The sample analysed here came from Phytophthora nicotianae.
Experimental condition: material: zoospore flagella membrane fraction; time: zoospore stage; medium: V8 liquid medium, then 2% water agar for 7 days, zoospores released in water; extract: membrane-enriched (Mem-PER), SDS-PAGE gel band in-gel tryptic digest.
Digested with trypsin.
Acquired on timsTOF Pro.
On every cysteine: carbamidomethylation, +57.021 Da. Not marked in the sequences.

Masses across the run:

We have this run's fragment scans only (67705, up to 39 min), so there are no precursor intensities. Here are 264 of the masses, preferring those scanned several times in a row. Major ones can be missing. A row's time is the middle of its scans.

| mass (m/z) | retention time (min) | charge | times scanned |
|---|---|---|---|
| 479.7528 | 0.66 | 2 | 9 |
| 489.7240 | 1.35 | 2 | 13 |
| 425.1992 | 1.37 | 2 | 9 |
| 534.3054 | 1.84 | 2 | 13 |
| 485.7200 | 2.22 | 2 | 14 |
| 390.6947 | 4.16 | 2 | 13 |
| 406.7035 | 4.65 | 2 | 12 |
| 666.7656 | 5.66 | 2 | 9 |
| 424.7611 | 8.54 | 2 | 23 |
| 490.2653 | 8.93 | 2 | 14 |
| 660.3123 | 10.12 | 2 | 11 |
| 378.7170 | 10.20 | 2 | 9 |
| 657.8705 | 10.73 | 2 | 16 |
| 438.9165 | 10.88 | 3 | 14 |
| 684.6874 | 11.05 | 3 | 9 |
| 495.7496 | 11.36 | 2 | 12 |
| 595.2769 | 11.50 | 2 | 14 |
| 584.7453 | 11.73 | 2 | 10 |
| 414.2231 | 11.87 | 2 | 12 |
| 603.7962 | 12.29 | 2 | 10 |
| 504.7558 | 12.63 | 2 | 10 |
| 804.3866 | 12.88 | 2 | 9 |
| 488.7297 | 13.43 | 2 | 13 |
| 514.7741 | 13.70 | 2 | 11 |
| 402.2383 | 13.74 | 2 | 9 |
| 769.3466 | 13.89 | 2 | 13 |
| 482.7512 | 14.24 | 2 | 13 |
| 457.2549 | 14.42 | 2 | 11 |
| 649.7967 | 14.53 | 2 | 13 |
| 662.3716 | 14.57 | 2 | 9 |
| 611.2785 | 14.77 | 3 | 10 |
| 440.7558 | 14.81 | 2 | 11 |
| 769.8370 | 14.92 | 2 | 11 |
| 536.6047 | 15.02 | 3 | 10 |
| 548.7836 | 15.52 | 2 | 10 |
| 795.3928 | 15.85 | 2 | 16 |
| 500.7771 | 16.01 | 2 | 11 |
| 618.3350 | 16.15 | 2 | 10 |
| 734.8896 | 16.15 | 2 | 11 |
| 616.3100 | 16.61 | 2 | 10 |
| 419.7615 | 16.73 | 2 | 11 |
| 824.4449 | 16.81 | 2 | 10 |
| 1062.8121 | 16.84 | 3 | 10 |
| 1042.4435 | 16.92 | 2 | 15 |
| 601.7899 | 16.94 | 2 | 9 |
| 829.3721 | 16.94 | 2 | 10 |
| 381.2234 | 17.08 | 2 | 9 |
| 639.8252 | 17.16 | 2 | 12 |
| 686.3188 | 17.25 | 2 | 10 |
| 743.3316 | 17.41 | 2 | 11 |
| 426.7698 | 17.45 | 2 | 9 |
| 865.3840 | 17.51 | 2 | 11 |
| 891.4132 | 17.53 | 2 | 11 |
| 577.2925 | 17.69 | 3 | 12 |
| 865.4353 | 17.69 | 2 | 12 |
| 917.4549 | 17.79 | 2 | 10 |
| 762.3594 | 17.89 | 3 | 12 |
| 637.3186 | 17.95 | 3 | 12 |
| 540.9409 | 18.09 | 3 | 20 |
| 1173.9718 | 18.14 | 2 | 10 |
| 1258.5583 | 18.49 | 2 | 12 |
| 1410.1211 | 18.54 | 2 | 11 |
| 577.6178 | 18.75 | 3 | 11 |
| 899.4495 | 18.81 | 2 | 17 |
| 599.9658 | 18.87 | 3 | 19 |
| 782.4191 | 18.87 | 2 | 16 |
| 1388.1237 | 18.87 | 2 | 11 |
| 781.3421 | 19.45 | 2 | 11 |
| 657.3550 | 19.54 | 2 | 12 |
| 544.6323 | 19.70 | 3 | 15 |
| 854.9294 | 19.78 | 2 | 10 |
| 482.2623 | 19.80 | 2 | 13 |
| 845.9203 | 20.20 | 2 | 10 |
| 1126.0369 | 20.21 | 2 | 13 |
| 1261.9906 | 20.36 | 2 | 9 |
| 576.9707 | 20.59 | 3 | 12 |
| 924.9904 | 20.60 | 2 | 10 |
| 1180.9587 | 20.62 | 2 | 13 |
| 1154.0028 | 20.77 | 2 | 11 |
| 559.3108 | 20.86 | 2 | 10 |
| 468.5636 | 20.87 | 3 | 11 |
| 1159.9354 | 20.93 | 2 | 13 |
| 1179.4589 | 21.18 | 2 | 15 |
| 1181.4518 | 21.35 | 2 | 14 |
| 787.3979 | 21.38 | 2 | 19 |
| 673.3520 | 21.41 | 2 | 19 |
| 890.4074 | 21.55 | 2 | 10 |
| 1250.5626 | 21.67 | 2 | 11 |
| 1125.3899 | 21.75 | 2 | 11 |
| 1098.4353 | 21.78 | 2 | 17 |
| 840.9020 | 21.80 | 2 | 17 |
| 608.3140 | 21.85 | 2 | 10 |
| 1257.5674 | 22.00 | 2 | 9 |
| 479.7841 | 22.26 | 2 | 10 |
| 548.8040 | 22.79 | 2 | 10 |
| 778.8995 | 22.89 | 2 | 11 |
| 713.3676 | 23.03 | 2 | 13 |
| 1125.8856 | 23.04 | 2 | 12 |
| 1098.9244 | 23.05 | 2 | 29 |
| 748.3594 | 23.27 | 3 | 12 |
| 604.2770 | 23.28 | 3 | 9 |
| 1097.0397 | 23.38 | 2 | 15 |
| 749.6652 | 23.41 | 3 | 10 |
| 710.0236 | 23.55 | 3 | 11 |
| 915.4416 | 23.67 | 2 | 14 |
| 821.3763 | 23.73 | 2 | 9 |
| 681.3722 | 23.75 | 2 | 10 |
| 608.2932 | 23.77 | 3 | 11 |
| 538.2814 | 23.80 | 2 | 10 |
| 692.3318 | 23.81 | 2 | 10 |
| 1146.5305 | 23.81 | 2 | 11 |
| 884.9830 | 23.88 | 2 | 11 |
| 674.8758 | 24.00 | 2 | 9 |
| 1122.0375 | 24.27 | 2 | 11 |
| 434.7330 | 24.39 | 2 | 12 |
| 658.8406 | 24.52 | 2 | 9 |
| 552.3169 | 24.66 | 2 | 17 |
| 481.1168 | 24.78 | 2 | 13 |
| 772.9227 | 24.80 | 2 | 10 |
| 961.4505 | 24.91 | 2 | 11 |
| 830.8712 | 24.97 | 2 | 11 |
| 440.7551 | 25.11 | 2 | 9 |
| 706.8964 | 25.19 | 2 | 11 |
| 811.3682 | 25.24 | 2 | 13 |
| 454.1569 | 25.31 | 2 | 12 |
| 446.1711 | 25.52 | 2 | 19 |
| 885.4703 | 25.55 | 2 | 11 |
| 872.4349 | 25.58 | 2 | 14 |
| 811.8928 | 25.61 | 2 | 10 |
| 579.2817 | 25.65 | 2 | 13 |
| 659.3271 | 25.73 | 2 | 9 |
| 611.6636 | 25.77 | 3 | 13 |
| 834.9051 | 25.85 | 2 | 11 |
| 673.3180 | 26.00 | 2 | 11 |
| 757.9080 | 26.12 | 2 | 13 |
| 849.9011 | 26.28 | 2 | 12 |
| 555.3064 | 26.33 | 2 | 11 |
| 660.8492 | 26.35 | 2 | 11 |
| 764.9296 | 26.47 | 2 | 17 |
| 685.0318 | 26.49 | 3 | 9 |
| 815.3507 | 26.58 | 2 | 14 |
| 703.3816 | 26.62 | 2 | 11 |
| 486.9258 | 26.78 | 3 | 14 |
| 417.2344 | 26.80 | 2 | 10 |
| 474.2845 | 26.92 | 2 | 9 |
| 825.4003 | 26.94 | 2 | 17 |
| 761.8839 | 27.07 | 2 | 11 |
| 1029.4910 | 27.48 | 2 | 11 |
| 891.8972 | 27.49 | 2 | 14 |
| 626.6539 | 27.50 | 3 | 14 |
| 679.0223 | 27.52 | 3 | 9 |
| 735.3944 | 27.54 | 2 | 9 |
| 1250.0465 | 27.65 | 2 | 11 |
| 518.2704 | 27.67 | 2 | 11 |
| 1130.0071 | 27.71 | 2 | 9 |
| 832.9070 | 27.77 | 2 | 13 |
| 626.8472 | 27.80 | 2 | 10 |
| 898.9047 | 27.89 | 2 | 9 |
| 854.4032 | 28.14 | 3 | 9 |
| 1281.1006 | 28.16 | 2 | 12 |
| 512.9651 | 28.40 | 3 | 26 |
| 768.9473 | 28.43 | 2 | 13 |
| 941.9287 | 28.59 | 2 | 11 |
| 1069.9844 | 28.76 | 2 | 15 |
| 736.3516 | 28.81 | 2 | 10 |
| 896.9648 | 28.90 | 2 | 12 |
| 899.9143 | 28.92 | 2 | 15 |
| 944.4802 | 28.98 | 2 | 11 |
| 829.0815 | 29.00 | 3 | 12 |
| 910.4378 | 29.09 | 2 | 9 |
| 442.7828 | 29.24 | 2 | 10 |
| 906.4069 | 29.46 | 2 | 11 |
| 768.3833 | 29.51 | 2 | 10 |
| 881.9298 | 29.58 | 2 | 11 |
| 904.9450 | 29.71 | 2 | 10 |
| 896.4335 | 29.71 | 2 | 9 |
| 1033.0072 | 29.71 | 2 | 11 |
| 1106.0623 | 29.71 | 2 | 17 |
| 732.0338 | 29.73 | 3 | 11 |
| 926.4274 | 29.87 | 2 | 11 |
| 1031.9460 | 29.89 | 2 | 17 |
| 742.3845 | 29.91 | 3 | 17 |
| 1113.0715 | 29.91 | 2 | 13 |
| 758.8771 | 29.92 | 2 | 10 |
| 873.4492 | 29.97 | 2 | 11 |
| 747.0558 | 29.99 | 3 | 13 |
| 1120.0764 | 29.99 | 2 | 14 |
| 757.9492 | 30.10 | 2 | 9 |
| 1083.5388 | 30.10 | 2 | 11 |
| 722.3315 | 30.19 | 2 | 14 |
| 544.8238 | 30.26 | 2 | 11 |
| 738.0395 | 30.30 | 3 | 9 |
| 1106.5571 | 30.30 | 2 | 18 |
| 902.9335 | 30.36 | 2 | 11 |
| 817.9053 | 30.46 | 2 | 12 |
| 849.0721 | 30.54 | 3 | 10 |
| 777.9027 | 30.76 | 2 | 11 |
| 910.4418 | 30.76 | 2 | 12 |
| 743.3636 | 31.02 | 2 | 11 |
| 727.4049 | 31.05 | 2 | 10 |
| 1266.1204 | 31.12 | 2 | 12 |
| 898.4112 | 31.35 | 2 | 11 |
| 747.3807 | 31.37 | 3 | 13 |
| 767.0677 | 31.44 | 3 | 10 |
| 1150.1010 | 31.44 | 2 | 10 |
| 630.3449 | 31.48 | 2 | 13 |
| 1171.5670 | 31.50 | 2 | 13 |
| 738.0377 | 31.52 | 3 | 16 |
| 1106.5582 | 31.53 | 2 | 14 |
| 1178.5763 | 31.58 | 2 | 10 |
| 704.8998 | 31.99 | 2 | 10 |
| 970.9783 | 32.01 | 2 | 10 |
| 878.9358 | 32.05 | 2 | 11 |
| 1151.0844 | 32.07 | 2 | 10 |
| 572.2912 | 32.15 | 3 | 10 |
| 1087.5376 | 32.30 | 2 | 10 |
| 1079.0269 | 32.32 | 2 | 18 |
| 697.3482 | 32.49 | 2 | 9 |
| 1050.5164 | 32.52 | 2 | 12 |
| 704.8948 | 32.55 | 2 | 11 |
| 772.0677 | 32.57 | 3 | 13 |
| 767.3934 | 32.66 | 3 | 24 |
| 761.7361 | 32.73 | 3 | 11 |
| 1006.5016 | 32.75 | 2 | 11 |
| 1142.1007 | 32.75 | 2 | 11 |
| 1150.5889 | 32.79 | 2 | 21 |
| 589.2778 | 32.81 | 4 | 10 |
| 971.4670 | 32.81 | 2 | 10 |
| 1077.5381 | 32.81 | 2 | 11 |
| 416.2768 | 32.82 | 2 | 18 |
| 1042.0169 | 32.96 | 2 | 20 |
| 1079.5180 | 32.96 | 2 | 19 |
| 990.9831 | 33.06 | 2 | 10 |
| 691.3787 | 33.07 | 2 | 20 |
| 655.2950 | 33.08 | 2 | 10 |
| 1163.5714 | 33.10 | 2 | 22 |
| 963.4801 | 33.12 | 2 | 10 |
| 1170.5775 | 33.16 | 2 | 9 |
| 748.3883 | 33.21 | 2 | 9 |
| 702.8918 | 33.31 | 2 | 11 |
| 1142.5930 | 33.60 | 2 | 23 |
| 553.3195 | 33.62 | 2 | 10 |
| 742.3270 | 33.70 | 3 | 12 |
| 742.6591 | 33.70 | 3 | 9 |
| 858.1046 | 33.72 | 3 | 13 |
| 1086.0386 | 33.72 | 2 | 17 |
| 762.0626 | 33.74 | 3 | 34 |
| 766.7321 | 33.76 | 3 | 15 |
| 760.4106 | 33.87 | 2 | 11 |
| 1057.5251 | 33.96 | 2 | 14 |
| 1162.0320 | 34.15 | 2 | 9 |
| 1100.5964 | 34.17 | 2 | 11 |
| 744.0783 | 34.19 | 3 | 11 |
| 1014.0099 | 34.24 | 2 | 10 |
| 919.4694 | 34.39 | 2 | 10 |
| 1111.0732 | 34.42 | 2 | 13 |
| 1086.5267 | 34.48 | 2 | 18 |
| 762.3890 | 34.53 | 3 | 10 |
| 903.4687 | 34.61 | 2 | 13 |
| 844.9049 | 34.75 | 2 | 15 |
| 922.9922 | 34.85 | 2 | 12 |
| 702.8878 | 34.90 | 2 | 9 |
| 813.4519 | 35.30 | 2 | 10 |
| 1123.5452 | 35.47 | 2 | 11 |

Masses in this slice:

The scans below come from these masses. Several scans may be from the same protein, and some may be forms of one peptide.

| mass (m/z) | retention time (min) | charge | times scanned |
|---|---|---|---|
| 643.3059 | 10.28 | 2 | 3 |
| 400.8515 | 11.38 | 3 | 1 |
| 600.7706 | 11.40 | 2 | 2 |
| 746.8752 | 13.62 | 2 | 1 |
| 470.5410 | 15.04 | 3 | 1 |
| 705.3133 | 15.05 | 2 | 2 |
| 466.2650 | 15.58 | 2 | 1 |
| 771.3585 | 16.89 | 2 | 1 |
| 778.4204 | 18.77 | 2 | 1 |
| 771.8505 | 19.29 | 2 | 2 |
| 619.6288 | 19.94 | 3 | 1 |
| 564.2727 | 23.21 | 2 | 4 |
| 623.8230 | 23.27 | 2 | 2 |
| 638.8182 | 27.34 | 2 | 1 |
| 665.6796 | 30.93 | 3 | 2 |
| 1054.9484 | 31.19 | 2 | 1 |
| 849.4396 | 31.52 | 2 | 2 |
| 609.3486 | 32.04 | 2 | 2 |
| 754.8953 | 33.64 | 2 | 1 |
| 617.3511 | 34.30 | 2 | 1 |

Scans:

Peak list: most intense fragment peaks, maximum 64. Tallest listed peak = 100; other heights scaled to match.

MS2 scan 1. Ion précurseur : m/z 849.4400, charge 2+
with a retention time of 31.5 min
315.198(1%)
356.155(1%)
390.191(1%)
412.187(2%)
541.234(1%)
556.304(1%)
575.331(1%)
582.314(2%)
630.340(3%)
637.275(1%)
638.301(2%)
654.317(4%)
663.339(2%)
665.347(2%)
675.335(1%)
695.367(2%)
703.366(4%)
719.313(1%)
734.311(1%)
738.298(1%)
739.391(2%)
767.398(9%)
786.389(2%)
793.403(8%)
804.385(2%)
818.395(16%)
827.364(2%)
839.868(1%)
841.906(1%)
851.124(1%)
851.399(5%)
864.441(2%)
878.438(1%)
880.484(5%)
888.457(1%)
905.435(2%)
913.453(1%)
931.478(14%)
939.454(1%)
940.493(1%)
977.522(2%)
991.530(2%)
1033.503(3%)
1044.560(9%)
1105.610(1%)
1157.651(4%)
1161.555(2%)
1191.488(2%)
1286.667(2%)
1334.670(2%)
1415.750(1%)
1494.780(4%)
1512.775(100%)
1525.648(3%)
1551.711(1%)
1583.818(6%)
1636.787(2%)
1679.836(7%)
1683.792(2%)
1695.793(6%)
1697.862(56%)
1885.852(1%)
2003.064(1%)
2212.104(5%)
Assigned peaks: 412.187 = b4 | 541.234 = b5 | 556.304 = y5-H2O | 582.314 = internal PEELL | 637.275 = b6-NH3 | 654.317 = b6 | 703.366 = y6 | 767.398 = b7 | 818.395 = y7 | 880.484 = b8 | 913.453 = y8-H2O | 931.478 = y8 | 1044.560 = y9 | 1157.651 = y10 | 1286.667 = y11 | 1415.750 = y12 | 1494.780 = y13-H2O | 1512.775 = y13 | 1583.818 = y14 | 1697.862 = p
Sequence: NAPEELLLDENEIAK - very high

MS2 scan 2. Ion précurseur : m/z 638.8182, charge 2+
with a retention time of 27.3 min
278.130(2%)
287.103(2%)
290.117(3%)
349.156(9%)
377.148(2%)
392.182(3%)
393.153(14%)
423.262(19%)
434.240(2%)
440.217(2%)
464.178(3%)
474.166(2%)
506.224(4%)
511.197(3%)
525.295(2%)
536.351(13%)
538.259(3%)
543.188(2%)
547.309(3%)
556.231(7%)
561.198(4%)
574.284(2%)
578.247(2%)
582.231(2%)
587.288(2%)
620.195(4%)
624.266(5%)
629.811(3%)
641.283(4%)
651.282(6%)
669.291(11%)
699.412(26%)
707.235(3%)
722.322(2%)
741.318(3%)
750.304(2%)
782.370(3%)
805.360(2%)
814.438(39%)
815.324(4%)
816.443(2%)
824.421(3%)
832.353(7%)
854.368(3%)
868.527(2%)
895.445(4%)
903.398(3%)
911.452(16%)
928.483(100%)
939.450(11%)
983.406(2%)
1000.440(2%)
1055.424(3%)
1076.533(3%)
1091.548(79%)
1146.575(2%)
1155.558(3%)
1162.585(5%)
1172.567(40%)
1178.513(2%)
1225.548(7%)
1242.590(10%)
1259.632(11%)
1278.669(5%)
Assigned peaks: 349.156 = b3 | 392.182 = internal DYL | 423.262 = y3 | 464.178 = internal AYND | 506.224 = internal NDYL | 536.351 = y4 | 561.198 = b5-NH3 | 629.811 = p-H2O++ | 699.412 = y5 | 814.438 = y6 | 854.368 = b7 | 911.452 = y7-NH3 | 928.483 = y7 | 1091.548 = y8 | 1162.585 = y9
Sequence: NAYNDYLYLK - very high

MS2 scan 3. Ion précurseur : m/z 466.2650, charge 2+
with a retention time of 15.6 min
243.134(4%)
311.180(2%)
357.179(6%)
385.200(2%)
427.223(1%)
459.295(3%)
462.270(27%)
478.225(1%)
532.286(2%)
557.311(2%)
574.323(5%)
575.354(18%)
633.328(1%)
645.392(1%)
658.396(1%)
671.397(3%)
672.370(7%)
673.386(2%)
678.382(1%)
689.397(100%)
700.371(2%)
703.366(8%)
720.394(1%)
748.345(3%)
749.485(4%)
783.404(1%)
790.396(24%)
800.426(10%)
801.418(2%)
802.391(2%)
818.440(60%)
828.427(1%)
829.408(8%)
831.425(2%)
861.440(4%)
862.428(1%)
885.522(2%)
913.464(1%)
Assigned peaks: 243.134 = b2 | 357.179 = b3 | 462.270 = y4 | 575.354 = y5 | 672.370 = y6-NH3 | 689.397 = y6 | 800.426 = y7-H2O | 801.418 = y7-NH3 | 818.440 = y7
Sequence: IENISSLR - high

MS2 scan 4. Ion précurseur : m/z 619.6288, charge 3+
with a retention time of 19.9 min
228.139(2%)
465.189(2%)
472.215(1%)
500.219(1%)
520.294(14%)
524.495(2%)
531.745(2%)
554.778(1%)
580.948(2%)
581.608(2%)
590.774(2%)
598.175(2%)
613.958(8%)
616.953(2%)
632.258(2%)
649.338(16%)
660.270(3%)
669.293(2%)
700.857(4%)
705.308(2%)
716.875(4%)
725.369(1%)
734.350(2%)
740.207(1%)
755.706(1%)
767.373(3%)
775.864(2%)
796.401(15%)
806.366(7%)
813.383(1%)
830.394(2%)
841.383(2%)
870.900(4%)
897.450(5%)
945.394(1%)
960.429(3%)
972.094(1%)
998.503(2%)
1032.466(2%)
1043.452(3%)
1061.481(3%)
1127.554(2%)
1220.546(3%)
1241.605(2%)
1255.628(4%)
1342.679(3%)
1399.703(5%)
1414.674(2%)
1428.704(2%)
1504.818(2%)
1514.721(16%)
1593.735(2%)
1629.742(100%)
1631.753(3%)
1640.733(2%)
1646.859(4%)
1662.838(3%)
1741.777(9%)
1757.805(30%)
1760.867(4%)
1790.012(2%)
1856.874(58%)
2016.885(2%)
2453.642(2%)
Assigned peaks: 228.139 = b2 | 472.215 = b9-NH3++ | 520.294 = y4 | 613.958 = p-NH3+++ | 649.338 = y5 | 669.293 = b12++ | 796.401 = y6 | 806.366 = y14-H2O++ | 841.383 = b8-H2O | 870.900 = y15-NH3++ | 897.450 = y7 | 960.429 = b9 | 998.503 = y8 | 1043.452 = b10-H2O | 1061.481 = b10 | 1127.554 = y9 | 1255.628 = y10 | 1342.679 = y11 | 1399.703 = y12 | 1514.721 = y13 | 1629.742 = y14 | 1757.805 = y15 | 1856.874 = p
Sequence: VQDDGSKETTFEFTPR - very high

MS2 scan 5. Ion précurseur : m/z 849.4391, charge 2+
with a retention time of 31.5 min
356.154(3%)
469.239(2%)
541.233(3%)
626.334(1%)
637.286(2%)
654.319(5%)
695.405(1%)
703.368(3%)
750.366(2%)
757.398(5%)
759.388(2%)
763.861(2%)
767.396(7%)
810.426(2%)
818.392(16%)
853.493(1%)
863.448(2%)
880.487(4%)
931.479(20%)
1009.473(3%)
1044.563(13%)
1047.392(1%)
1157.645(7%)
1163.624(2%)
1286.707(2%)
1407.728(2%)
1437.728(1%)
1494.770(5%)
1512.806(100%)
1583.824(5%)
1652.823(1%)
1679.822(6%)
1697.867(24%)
The same precursor as scan 1 and at about the same time. Recurring here: scan 1's b8, y6, y7, y8, y9, y10, y13 and y14.
Assigned peaks: 541.233 = b5 | 637.286 = b6-NH3 | 654.319 = b6 | 695.405 = internal PEELLL | 703.368 = y6 | 750.366 = b7-NH3 | 767.396 = b7 | 818.392 = y7 | 863.448 = b8-NH3 | 880.487 = b8 | 931.479 = y8 | 1044.563 = y9 | 1157.645 = y10 | 1286.707 = y11 | 1494.770 = y13-H2O | 1512.806 = y13 | 1583.824 = y14 | 1697.867 = p
Sequence: NAPEELLLDENEIAK - very high

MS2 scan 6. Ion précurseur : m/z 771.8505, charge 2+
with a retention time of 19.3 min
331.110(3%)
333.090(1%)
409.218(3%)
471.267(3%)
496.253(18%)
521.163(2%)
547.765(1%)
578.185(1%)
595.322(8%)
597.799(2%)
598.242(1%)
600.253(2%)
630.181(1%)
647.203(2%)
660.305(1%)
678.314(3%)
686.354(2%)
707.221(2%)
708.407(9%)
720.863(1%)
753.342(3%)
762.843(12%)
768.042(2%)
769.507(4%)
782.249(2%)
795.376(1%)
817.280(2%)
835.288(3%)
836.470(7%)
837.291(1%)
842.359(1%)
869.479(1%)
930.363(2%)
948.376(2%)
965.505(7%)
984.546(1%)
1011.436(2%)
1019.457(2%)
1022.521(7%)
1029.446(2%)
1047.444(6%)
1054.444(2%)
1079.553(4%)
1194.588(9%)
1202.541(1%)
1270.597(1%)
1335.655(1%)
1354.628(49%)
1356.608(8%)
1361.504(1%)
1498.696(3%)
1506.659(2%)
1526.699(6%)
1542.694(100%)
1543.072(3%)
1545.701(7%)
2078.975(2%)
Assigned peaks: 331.110 = b3-H2O | 333.090 = internal CN[Deamidated]G | 409.218 = y3 | 496.253 = y4 | 521.163 = b5 | 578.185 = b6 | 595.322 = y5 | 597.799 = y11++ | 707.221 = b7 | 708.407 = y6 | 762.843 = p-H2O++ | 817.280 = b8-H2O | 835.288 = b8 | 836.470 = y7 | 930.363 = b9-H2O | 948.376 = b9 | 965.505 = y8 | 1022.521 = y9 | 1029.446 = b10-H2O | 1047.444 = b10 | 1079.553 = y10 | 1194.588 = y11 | 1354.628 = y12 | 1542.694 = p
Sequence: STCN[Deamidated]GGEQLVSYAR - very high

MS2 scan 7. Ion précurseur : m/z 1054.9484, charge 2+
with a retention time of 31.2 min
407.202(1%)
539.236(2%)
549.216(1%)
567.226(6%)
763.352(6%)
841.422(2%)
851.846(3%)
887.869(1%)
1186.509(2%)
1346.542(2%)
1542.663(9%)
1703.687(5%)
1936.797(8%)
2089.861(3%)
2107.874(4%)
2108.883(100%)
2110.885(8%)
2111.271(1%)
Assigned peaks: 539.236 = a5 | 549.216 = b5-H2O | 567.226 = b5 | 763.352 = b7 | 841.422 = y6 | 851.846 = y13++ | 1186.509 = y9 | 1346.542 = y10 | 1542.663 = y12 | 1936.797 = y15 | 2108.883 = p
Sequence: TAYACPVCDDDYFNELR - high

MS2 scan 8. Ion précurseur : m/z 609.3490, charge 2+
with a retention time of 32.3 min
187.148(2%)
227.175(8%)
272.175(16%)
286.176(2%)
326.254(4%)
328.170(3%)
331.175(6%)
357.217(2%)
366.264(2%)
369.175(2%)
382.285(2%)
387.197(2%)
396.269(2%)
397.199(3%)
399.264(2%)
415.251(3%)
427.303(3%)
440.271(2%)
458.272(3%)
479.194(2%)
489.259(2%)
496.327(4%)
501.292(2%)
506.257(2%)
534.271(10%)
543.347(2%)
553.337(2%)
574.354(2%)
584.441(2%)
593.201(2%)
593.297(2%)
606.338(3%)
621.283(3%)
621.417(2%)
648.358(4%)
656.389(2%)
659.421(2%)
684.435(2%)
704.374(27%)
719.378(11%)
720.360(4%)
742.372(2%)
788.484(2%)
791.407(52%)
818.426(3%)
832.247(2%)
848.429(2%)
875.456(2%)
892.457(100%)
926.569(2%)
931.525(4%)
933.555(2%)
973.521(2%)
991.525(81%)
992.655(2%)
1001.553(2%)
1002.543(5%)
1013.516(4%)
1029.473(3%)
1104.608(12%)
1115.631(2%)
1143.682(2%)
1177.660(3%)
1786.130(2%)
Assigned peaks: 227.175 = b2 | 272.175 = y2 | 387.197 = y3 | 534.271 = y4 | 553.337 = b6-H2O | 684.435 = b7 | 704.374 = y6 | 791.407 = y7 | 892.457 = y8 | 973.521 = y9-H2O | 991.525 = y9 | 1104.608 = y10
Sequence: ILVTSGLFDPR - very high

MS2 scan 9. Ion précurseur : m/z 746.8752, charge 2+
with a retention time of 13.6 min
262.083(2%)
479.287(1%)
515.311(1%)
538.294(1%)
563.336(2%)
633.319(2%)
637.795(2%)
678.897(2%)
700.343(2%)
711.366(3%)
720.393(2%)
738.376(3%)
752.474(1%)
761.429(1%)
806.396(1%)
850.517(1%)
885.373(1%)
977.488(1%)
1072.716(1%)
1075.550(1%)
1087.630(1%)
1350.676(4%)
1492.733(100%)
Assigned peaks: no assignments
Sequence: not identified

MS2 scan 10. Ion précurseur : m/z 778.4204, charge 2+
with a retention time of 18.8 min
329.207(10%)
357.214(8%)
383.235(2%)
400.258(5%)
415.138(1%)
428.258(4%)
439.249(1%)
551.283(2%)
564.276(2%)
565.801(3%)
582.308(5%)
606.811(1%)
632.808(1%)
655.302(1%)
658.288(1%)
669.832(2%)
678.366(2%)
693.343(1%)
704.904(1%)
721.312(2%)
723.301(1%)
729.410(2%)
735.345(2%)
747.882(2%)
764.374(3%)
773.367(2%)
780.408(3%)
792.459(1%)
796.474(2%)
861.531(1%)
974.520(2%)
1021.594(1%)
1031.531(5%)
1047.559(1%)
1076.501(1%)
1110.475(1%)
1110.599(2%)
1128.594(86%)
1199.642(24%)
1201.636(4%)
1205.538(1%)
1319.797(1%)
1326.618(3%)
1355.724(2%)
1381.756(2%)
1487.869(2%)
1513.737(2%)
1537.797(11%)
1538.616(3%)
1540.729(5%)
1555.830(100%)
Assigned peaks: 357.214 = b4 | 400.258 = a5 | 428.258 = b5 | 551.283 = internal PGPIAD | 678.366 = y15++ | 693.343 = y7 | 764.374 = y8 | 792.459 = b9 | 974.520 = y10 | 1031.531 = y11 | 1110.599 = y12-H2O | 1128.594 = y12 | 1199.642 = y13 | 1355.724 = y15 | 1555.830 = p
Sequence: VTGVAPGPIADTTGTAK - high

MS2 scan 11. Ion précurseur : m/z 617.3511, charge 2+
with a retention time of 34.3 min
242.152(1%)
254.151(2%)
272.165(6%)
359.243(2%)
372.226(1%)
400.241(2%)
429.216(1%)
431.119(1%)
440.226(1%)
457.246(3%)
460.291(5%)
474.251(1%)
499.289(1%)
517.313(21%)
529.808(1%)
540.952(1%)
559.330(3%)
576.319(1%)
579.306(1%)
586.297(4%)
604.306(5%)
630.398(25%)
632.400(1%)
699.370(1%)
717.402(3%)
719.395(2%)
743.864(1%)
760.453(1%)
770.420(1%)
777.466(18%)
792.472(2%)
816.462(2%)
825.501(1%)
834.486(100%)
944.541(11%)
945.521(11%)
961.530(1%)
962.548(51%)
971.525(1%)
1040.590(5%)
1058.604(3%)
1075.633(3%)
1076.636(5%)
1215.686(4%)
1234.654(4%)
Assigned peaks: 242.152 = internal LQ | 254.151 = b3-H2O | 272.165 = b3 | 359.243 = y3 | 457.246 = b5 | 460.291 = y4 | 517.313 = y5 | 529.808 = y10-NH3++ | 586.297 = b6-H2O | 630.398 = y6 | 717.402 = b7 | 777.466 = y7 | 834.486 = y8 | 944.541 = y9-H2O | 945.521 = y9-NH3 | 962.548 = y9 | 971.525 = b10-NH3 | 1058.604 = y10-NH3 | 1075.633 = y10
Sequence: SALQGFLGTLAR - very high

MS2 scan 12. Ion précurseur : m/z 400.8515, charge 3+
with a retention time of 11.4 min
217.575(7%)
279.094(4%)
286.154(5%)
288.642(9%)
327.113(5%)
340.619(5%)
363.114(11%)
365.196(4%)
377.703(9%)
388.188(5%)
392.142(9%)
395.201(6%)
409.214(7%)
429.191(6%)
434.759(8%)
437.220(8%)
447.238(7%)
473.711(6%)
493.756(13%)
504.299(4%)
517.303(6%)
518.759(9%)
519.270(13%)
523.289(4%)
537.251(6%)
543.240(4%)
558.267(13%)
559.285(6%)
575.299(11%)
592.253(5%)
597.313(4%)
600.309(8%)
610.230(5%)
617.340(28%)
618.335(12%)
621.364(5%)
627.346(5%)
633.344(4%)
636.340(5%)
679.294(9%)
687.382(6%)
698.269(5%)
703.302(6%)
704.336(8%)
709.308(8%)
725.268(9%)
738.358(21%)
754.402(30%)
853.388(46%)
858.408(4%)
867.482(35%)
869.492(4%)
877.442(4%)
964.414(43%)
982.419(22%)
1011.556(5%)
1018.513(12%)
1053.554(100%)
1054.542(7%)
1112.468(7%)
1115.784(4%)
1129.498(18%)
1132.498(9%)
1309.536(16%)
Assigned peaks: 429.191 = internal YQH | 447.238 = y3 | 558.267 = y4-NH3 | 575.299 = y4 | 592.253 = internal YQHY | 738.358 = y5 | 853.388 = y6 | 964.414 = y7-H2O | 982.419 = y7 | 1112.468 = y8-NH3 | 1129.498 = y8
Sequence: AFEDYQHYK - very high

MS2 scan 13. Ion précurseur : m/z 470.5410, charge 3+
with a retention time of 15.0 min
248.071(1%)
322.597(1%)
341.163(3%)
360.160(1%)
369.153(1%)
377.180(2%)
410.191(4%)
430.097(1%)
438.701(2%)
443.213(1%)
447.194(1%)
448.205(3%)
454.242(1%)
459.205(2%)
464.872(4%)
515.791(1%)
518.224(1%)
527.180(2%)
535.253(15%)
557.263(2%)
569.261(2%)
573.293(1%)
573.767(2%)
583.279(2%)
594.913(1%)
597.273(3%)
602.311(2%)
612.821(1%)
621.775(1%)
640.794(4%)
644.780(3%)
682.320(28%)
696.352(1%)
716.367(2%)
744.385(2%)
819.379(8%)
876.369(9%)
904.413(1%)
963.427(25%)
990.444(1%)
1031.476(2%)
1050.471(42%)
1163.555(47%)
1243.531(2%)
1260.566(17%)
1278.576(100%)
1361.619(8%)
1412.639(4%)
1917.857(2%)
Assigned peaks: 360.160 = b3 | 369.153 = internal SSGH | 377.180 = y3 | 410.191 = y7++ | 438.701 = y8++ | 447.194 = b4 | 464.872 = p-NH3+++ | 518.224 = y5-NH3 | 535.253 = y5 | 573.767 = y11-NH3++ | 682.320 = y6 | 819.379 = y7 | 963.427 = y9 | 1050.471 = y10 | 1163.555 = y11 | 1260.566 = y12-H2O | 1278.576 = y12
Sequence: MDLSSGHFSASDR - very high

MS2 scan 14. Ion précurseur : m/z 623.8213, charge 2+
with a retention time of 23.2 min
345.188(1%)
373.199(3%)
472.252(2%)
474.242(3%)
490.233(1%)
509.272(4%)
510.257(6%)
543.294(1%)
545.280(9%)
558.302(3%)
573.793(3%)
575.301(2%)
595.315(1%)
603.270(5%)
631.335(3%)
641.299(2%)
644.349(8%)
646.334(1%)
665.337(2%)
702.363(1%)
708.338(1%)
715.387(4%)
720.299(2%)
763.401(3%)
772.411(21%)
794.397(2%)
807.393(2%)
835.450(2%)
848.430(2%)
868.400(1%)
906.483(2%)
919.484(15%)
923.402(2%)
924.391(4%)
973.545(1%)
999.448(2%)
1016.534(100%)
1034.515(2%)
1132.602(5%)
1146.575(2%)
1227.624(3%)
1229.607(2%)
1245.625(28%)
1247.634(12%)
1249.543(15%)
Assigned peaks: 474.242 = y4 | 543.294 = internal PFGAVA | 545.280 = y5 | 558.302 = y11++ | 644.349 = y6 | 702.363 = b7 | 715.387 = y7 | 772.411 = y8 | 919.484 = y9 | 1016.534 = y10
Sequence: MVPFGAVAGQNR - very high

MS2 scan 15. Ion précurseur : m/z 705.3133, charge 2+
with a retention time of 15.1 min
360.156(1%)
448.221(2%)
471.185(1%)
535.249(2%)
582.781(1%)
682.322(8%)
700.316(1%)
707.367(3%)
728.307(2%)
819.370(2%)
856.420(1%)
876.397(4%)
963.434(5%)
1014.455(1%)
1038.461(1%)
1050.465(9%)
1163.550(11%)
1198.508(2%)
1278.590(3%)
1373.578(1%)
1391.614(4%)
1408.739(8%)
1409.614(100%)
Same neutral mass as scan 13, at another charge and at about the same time. Recurring here: that scan's b3, y5, y6, y7, y9, y10, y11 and y12.
Assigned peaks: 360.156 = b3 | 448.221 = y4 | 535.249 = y5 | 682.322 = y6 | 700.316 = a7 | 728.307 = b7 | 819.370 = y7 | 876.397 = y8 | 963.434 = y9 | 1050.465 = y10 | 1163.550 = y11 | 1278.590 = y12 | 1409.614 = p
Sequence: MDLSSGHFSASDR - very high

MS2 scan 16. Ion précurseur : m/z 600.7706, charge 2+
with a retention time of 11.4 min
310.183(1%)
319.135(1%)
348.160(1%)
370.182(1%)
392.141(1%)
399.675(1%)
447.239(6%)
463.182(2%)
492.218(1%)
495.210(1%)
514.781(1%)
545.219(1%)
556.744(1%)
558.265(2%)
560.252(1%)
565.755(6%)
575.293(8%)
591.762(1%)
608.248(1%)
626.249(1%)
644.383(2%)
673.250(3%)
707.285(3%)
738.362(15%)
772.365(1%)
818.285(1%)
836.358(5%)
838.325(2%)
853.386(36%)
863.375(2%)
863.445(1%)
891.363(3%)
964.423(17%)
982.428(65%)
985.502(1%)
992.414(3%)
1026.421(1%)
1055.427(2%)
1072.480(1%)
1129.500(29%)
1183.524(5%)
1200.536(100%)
The same neutral mass as scan 12, at another charge and at about the same time. Shared peaks include scan 12's y3, y4, y5, y6, y7 and y8.
Assigned peaks: 348.160 = b3 | 447.239 = y3 | 463.182 = b4 | 556.744 = y8-NH3++ | 558.265 = y4-NH3 | 575.293 = y4 | 591.762 = p-H2O++ | 626.249 = b5 | 738.362 = y5 | 836.358 = y6-NH3 | 853.386 = y6 | 863.375 = a7 | 891.363 = b7 | 964.423 = y7-H2O | 982.428 = y7 | 1129.500 = y8 | 1200.536 = p
Sequence: AFEDYQHYK - very high

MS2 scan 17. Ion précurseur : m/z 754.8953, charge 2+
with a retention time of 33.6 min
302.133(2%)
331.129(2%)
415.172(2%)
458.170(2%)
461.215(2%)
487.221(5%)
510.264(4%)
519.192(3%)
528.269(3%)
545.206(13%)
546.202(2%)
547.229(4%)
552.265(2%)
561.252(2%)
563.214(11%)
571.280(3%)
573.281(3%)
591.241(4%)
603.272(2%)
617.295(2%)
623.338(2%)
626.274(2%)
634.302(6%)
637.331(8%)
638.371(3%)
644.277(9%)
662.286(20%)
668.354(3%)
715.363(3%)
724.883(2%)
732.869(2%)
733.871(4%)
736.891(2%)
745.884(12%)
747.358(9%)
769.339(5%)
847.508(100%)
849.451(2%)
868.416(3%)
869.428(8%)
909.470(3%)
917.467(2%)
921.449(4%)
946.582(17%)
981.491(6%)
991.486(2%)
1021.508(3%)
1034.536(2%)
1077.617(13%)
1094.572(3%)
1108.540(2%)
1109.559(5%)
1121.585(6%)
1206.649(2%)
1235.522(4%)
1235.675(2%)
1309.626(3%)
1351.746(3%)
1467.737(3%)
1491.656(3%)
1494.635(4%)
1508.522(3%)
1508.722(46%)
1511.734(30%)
Assigned peaks: 331.129 = b4 | 545.206 = b6-H2O | 563.214 = b6 | 644.277 = b7-H2O | 662.286 = b7 | 745.884 = p-H2O++ | 847.508 = y7 | 946.582 = y8 | 1077.617 = y9 | 1235.675 = y11
Sequence: ASDGTMVPISLVYR - high

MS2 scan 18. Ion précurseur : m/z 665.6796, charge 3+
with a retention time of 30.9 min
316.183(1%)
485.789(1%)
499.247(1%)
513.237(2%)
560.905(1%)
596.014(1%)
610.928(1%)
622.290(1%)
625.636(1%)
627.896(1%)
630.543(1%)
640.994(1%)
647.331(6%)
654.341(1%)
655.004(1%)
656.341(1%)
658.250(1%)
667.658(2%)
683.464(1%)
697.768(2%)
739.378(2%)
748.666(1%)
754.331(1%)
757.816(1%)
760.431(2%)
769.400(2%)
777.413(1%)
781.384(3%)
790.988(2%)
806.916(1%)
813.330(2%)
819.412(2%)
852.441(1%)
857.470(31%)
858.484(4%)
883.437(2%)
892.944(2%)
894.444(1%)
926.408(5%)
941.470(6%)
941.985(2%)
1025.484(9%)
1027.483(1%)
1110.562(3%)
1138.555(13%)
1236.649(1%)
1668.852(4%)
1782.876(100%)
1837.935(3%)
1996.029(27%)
Assigned peaks: 485.789 = y10++ | 513.237 = b10++ | 647.331 = y7 | 656.341 = y13-H2O++ | 739.378 = b14++ | 760.431 = y8 | 777.413 = y15++ | 857.470 = y9 | 883.437 = y18-NH3++ | 941.470 = y19++ | 1025.484 = b10 | 1110.562 = a11 | 1138.555 = b11 | 1782.876 = y18
Sequence: LVN[Deamidated]GGSHMDILPLESGAGVK - moderate

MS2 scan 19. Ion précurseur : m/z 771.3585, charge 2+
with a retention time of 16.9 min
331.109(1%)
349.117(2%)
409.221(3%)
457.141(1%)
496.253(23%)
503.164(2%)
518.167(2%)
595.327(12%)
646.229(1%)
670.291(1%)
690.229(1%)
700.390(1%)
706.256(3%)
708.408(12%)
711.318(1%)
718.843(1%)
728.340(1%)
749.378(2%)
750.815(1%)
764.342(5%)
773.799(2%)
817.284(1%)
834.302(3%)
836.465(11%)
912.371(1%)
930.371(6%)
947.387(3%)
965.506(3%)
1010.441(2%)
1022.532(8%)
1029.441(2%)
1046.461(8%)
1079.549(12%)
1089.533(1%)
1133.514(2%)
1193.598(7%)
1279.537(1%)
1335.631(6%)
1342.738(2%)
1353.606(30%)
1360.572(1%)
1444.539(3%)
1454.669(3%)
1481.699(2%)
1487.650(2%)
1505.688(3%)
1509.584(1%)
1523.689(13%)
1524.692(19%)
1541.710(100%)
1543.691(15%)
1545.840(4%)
Against scan 6, this peptide measures about 0.98 Da lighter. The peaks in common include that scan's y3, y4, y5, y6, y7, y8, y9 and y10. Moved by the same mass: that scan's b8 to 834.302, b9 to 947.387, b10 to 1046.461, y11 to 1193.598.
Assigned peaks: 331.109 = b3-H2O | 349.117 = b3 | 409.221 = y3 | 496.253 = y4 | 503.164 = b5-NH3 | 595.327 = y5 | 706.256 = b7 | 708.408 = y6 | 718.843 = y13-H2O++ | 817.284 = b8-NH3 | 834.302 = b8 | 836.465 = y7 | 930.371 = b9-NH3 | 947.387 = b9 | 965.506 = y8 | 1022.532 = y9 | 1029.441 = b10-NH3 | 1046.461 = b10 | 1079.549 = y10 | 1193.598 = y11 | 1279.537 = b12-NH3 | 1335.631 = y12-H2O | 1353.606 = y12 | 1454.669 = y13 | 1541.710 = p
Sequence: STCNGGEQLVSYAR - very high

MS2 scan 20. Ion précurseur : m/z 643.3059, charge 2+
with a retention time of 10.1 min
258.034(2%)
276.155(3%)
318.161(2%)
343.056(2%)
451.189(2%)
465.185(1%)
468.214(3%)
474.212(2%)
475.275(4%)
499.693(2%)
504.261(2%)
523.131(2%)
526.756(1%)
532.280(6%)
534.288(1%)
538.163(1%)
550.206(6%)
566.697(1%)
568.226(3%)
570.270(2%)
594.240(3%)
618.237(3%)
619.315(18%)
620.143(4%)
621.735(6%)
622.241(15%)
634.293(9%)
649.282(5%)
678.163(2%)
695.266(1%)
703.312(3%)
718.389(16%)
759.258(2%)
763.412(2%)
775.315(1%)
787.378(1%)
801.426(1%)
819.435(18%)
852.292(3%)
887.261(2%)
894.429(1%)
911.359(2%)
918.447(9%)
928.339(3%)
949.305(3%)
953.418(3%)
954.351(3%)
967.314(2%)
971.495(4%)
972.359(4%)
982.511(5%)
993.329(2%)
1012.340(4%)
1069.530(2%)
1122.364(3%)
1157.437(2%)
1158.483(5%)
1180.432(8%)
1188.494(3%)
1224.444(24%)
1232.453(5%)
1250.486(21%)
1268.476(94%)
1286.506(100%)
Assigned peaks: 526.756 = y10-NH3++ | 532.280 = y5 | 550.206 = b5-H2O | 568.226 = b5 | 570.270 = y11-NH3++ | 619.315 = y6 | 634.293 = p-H2O++ | 649.282 = b6-H2O | 718.389 = y7 | 801.426 = y8-H2O | 819.435 = y8 | 982.511 = y9 | 1069.530 = y10
Sequence: ESSYTVSGSVNR - very high

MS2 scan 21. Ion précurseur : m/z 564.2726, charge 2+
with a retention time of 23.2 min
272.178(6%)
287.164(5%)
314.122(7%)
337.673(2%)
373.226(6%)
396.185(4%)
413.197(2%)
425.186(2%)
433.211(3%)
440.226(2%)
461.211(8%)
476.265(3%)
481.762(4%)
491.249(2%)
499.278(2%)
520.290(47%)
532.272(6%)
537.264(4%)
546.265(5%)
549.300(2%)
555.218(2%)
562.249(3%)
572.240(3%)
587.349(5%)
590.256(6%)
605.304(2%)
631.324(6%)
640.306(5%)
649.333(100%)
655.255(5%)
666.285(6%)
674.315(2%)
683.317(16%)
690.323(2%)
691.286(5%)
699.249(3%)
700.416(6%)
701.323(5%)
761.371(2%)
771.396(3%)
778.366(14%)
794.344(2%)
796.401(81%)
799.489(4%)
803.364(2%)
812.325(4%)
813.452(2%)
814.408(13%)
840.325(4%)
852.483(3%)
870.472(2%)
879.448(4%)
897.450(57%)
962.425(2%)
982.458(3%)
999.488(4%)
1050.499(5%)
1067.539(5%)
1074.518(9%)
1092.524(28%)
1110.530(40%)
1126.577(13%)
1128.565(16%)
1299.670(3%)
Against scan 4, the neutral mass is about 729.33 Da lighter. The peaks in common include that scan's y4, y5, y6 and y7.
Assigned peaks: 440.226 = y7-H2O++ | 520.290 = y4 | 631.324 = y5-H2O | 649.333 = y5 | 796.401 = y6 | 897.450 = y7
Sequence: ETTFEFTPR - very high

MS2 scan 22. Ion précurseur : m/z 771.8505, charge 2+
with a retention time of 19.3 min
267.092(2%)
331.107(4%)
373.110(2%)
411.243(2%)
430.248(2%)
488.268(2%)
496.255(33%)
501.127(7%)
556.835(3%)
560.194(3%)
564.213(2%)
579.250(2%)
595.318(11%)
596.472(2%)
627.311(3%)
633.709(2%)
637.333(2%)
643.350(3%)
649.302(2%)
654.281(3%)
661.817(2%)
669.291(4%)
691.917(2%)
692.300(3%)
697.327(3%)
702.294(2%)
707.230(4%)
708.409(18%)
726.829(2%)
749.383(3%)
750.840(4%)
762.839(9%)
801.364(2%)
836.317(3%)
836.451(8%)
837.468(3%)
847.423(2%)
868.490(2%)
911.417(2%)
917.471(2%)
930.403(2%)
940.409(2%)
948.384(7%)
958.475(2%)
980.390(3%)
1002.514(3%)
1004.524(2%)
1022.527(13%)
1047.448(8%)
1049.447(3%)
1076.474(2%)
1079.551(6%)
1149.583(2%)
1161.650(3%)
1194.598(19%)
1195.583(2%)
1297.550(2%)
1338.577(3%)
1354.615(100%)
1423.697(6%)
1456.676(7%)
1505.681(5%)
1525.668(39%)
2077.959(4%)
Same precursor as scan 6 and at about the same time. The peaks in common include scan 6's y4, y5, y6, y7, y9, y10, y11 and y12.
Assigned peaks: 331.107 = b3-H2O | 496.255 = y4 | 595.318 = y5 | 669.291 = y12-NH3++ | 707.230 = b7 | 708.409 = y6 | 762.839 = p-H2O++ | 836.451 = y7 | 948.384 = b9 | 1004.524 = y9-H2O | 1022.527 = y9 | 1047.448 = b10 | 1079.551 = y10 | 1194.598 = y11 | 1297.550 = b12 | 1354.615 = y12
Sequence: STCN[Deamidated]GGEQLVSYAR - very high

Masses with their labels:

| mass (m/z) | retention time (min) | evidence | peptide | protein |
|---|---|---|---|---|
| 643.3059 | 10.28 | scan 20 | ESSYTVSGSVNR | Prolyl endopeptidase (W2MJU4) |
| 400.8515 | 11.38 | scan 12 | AFEDYQHYK | Uncharacterized protein (A0A0W8C8H8) |
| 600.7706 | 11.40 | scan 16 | AFEDYQHYK | Uncharacterized protein (A0A0W8C8H8) |
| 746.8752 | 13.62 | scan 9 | unknown | - |
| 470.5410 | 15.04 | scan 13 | MDLSSGHFSASDR | Prolyl endopeptidase (W2MJU4) |
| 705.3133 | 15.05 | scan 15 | MDLSSGHFSASDR | Prolyl endopeptidase (W2MJU4) |
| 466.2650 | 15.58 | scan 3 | IENISSLR | Prolyl endopeptidase (W2MJU4) |
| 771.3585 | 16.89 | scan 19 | STCNGGEQLVSYAR | MRH domain-containing protein (W2L4D6) |
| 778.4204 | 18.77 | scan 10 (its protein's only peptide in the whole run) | VTGVAPGPIADTTGTAK | 2,4-dienoyl-CoA reductase [(3E)-enoyl-CoA-producing] (W2LUL2) (rests on one peptide) |
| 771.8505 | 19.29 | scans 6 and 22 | STCN[Deamidated]GGEQLVSYAR | MRH domain-containing protein (W2L4D6) |
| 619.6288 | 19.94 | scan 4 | VQDDGSKETTFEFTPR | MRH domain-containing protein (W2L4D6) |
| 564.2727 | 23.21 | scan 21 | ETTFEFTPR | MRH domain-containing protein (W2L4D6) |
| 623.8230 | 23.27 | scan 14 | MVPFGAVAGQNR | Prolyl endopeptidase (W2MJU4) |
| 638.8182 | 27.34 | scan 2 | NAYNDYLYLK | MRH domain-containing protein (W2L4D6) |
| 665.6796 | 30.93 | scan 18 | LVN[Deamidated]GGSHMDILPLESGAGVK (uncertain) | MRH domain-containing protein (W2L4D6), if the peptide is right |
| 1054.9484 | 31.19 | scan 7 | TAYACPVCDDDYFNELR | MRH domain-containing protein (W2L4D6) |
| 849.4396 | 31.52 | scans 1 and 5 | NAPEELLLDENEIAK | Prolyl endopeptidase (W2MJU4) |
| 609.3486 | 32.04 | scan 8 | ILVTSGLFDPR | Prolyl endopeptidase (W2MJU4) |
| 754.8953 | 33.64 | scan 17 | ASDGTMVPISLVYR | Prolyl endopeptidase (W2MJU4) |
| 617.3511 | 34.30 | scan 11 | SALQGFLGTLAR | Uncharacterized protein (A0A0W8C8H8) |

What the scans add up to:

- Scans 1, 3, 5, 8, 13, 14, 15, 17 and 20: 7 peptides of Prolyl endopeptidase (L914_16765, W2MJU4). These scans cover residues 56-67, 165-179, 227-234, 416-427, 482-495, 668-678 and 705-717 of its 752 residues.
- Scans 2, 4, 6, 7, 19, 21 and 22: 5 peptides of MRH domain-containing protein (L917_09386, W2L4D6). These scans cover residues 912-942, 1003-1012 and 1021-1036 of its 1076 residues. Scan 18 may belong here too.
- Scans 11, 12 and 16: 2 peptides of Uncharacterized protein (AM587_10009921, A0A0W8C8H8). These scans cover residues 116-124 and 276-287 of its 298 residues.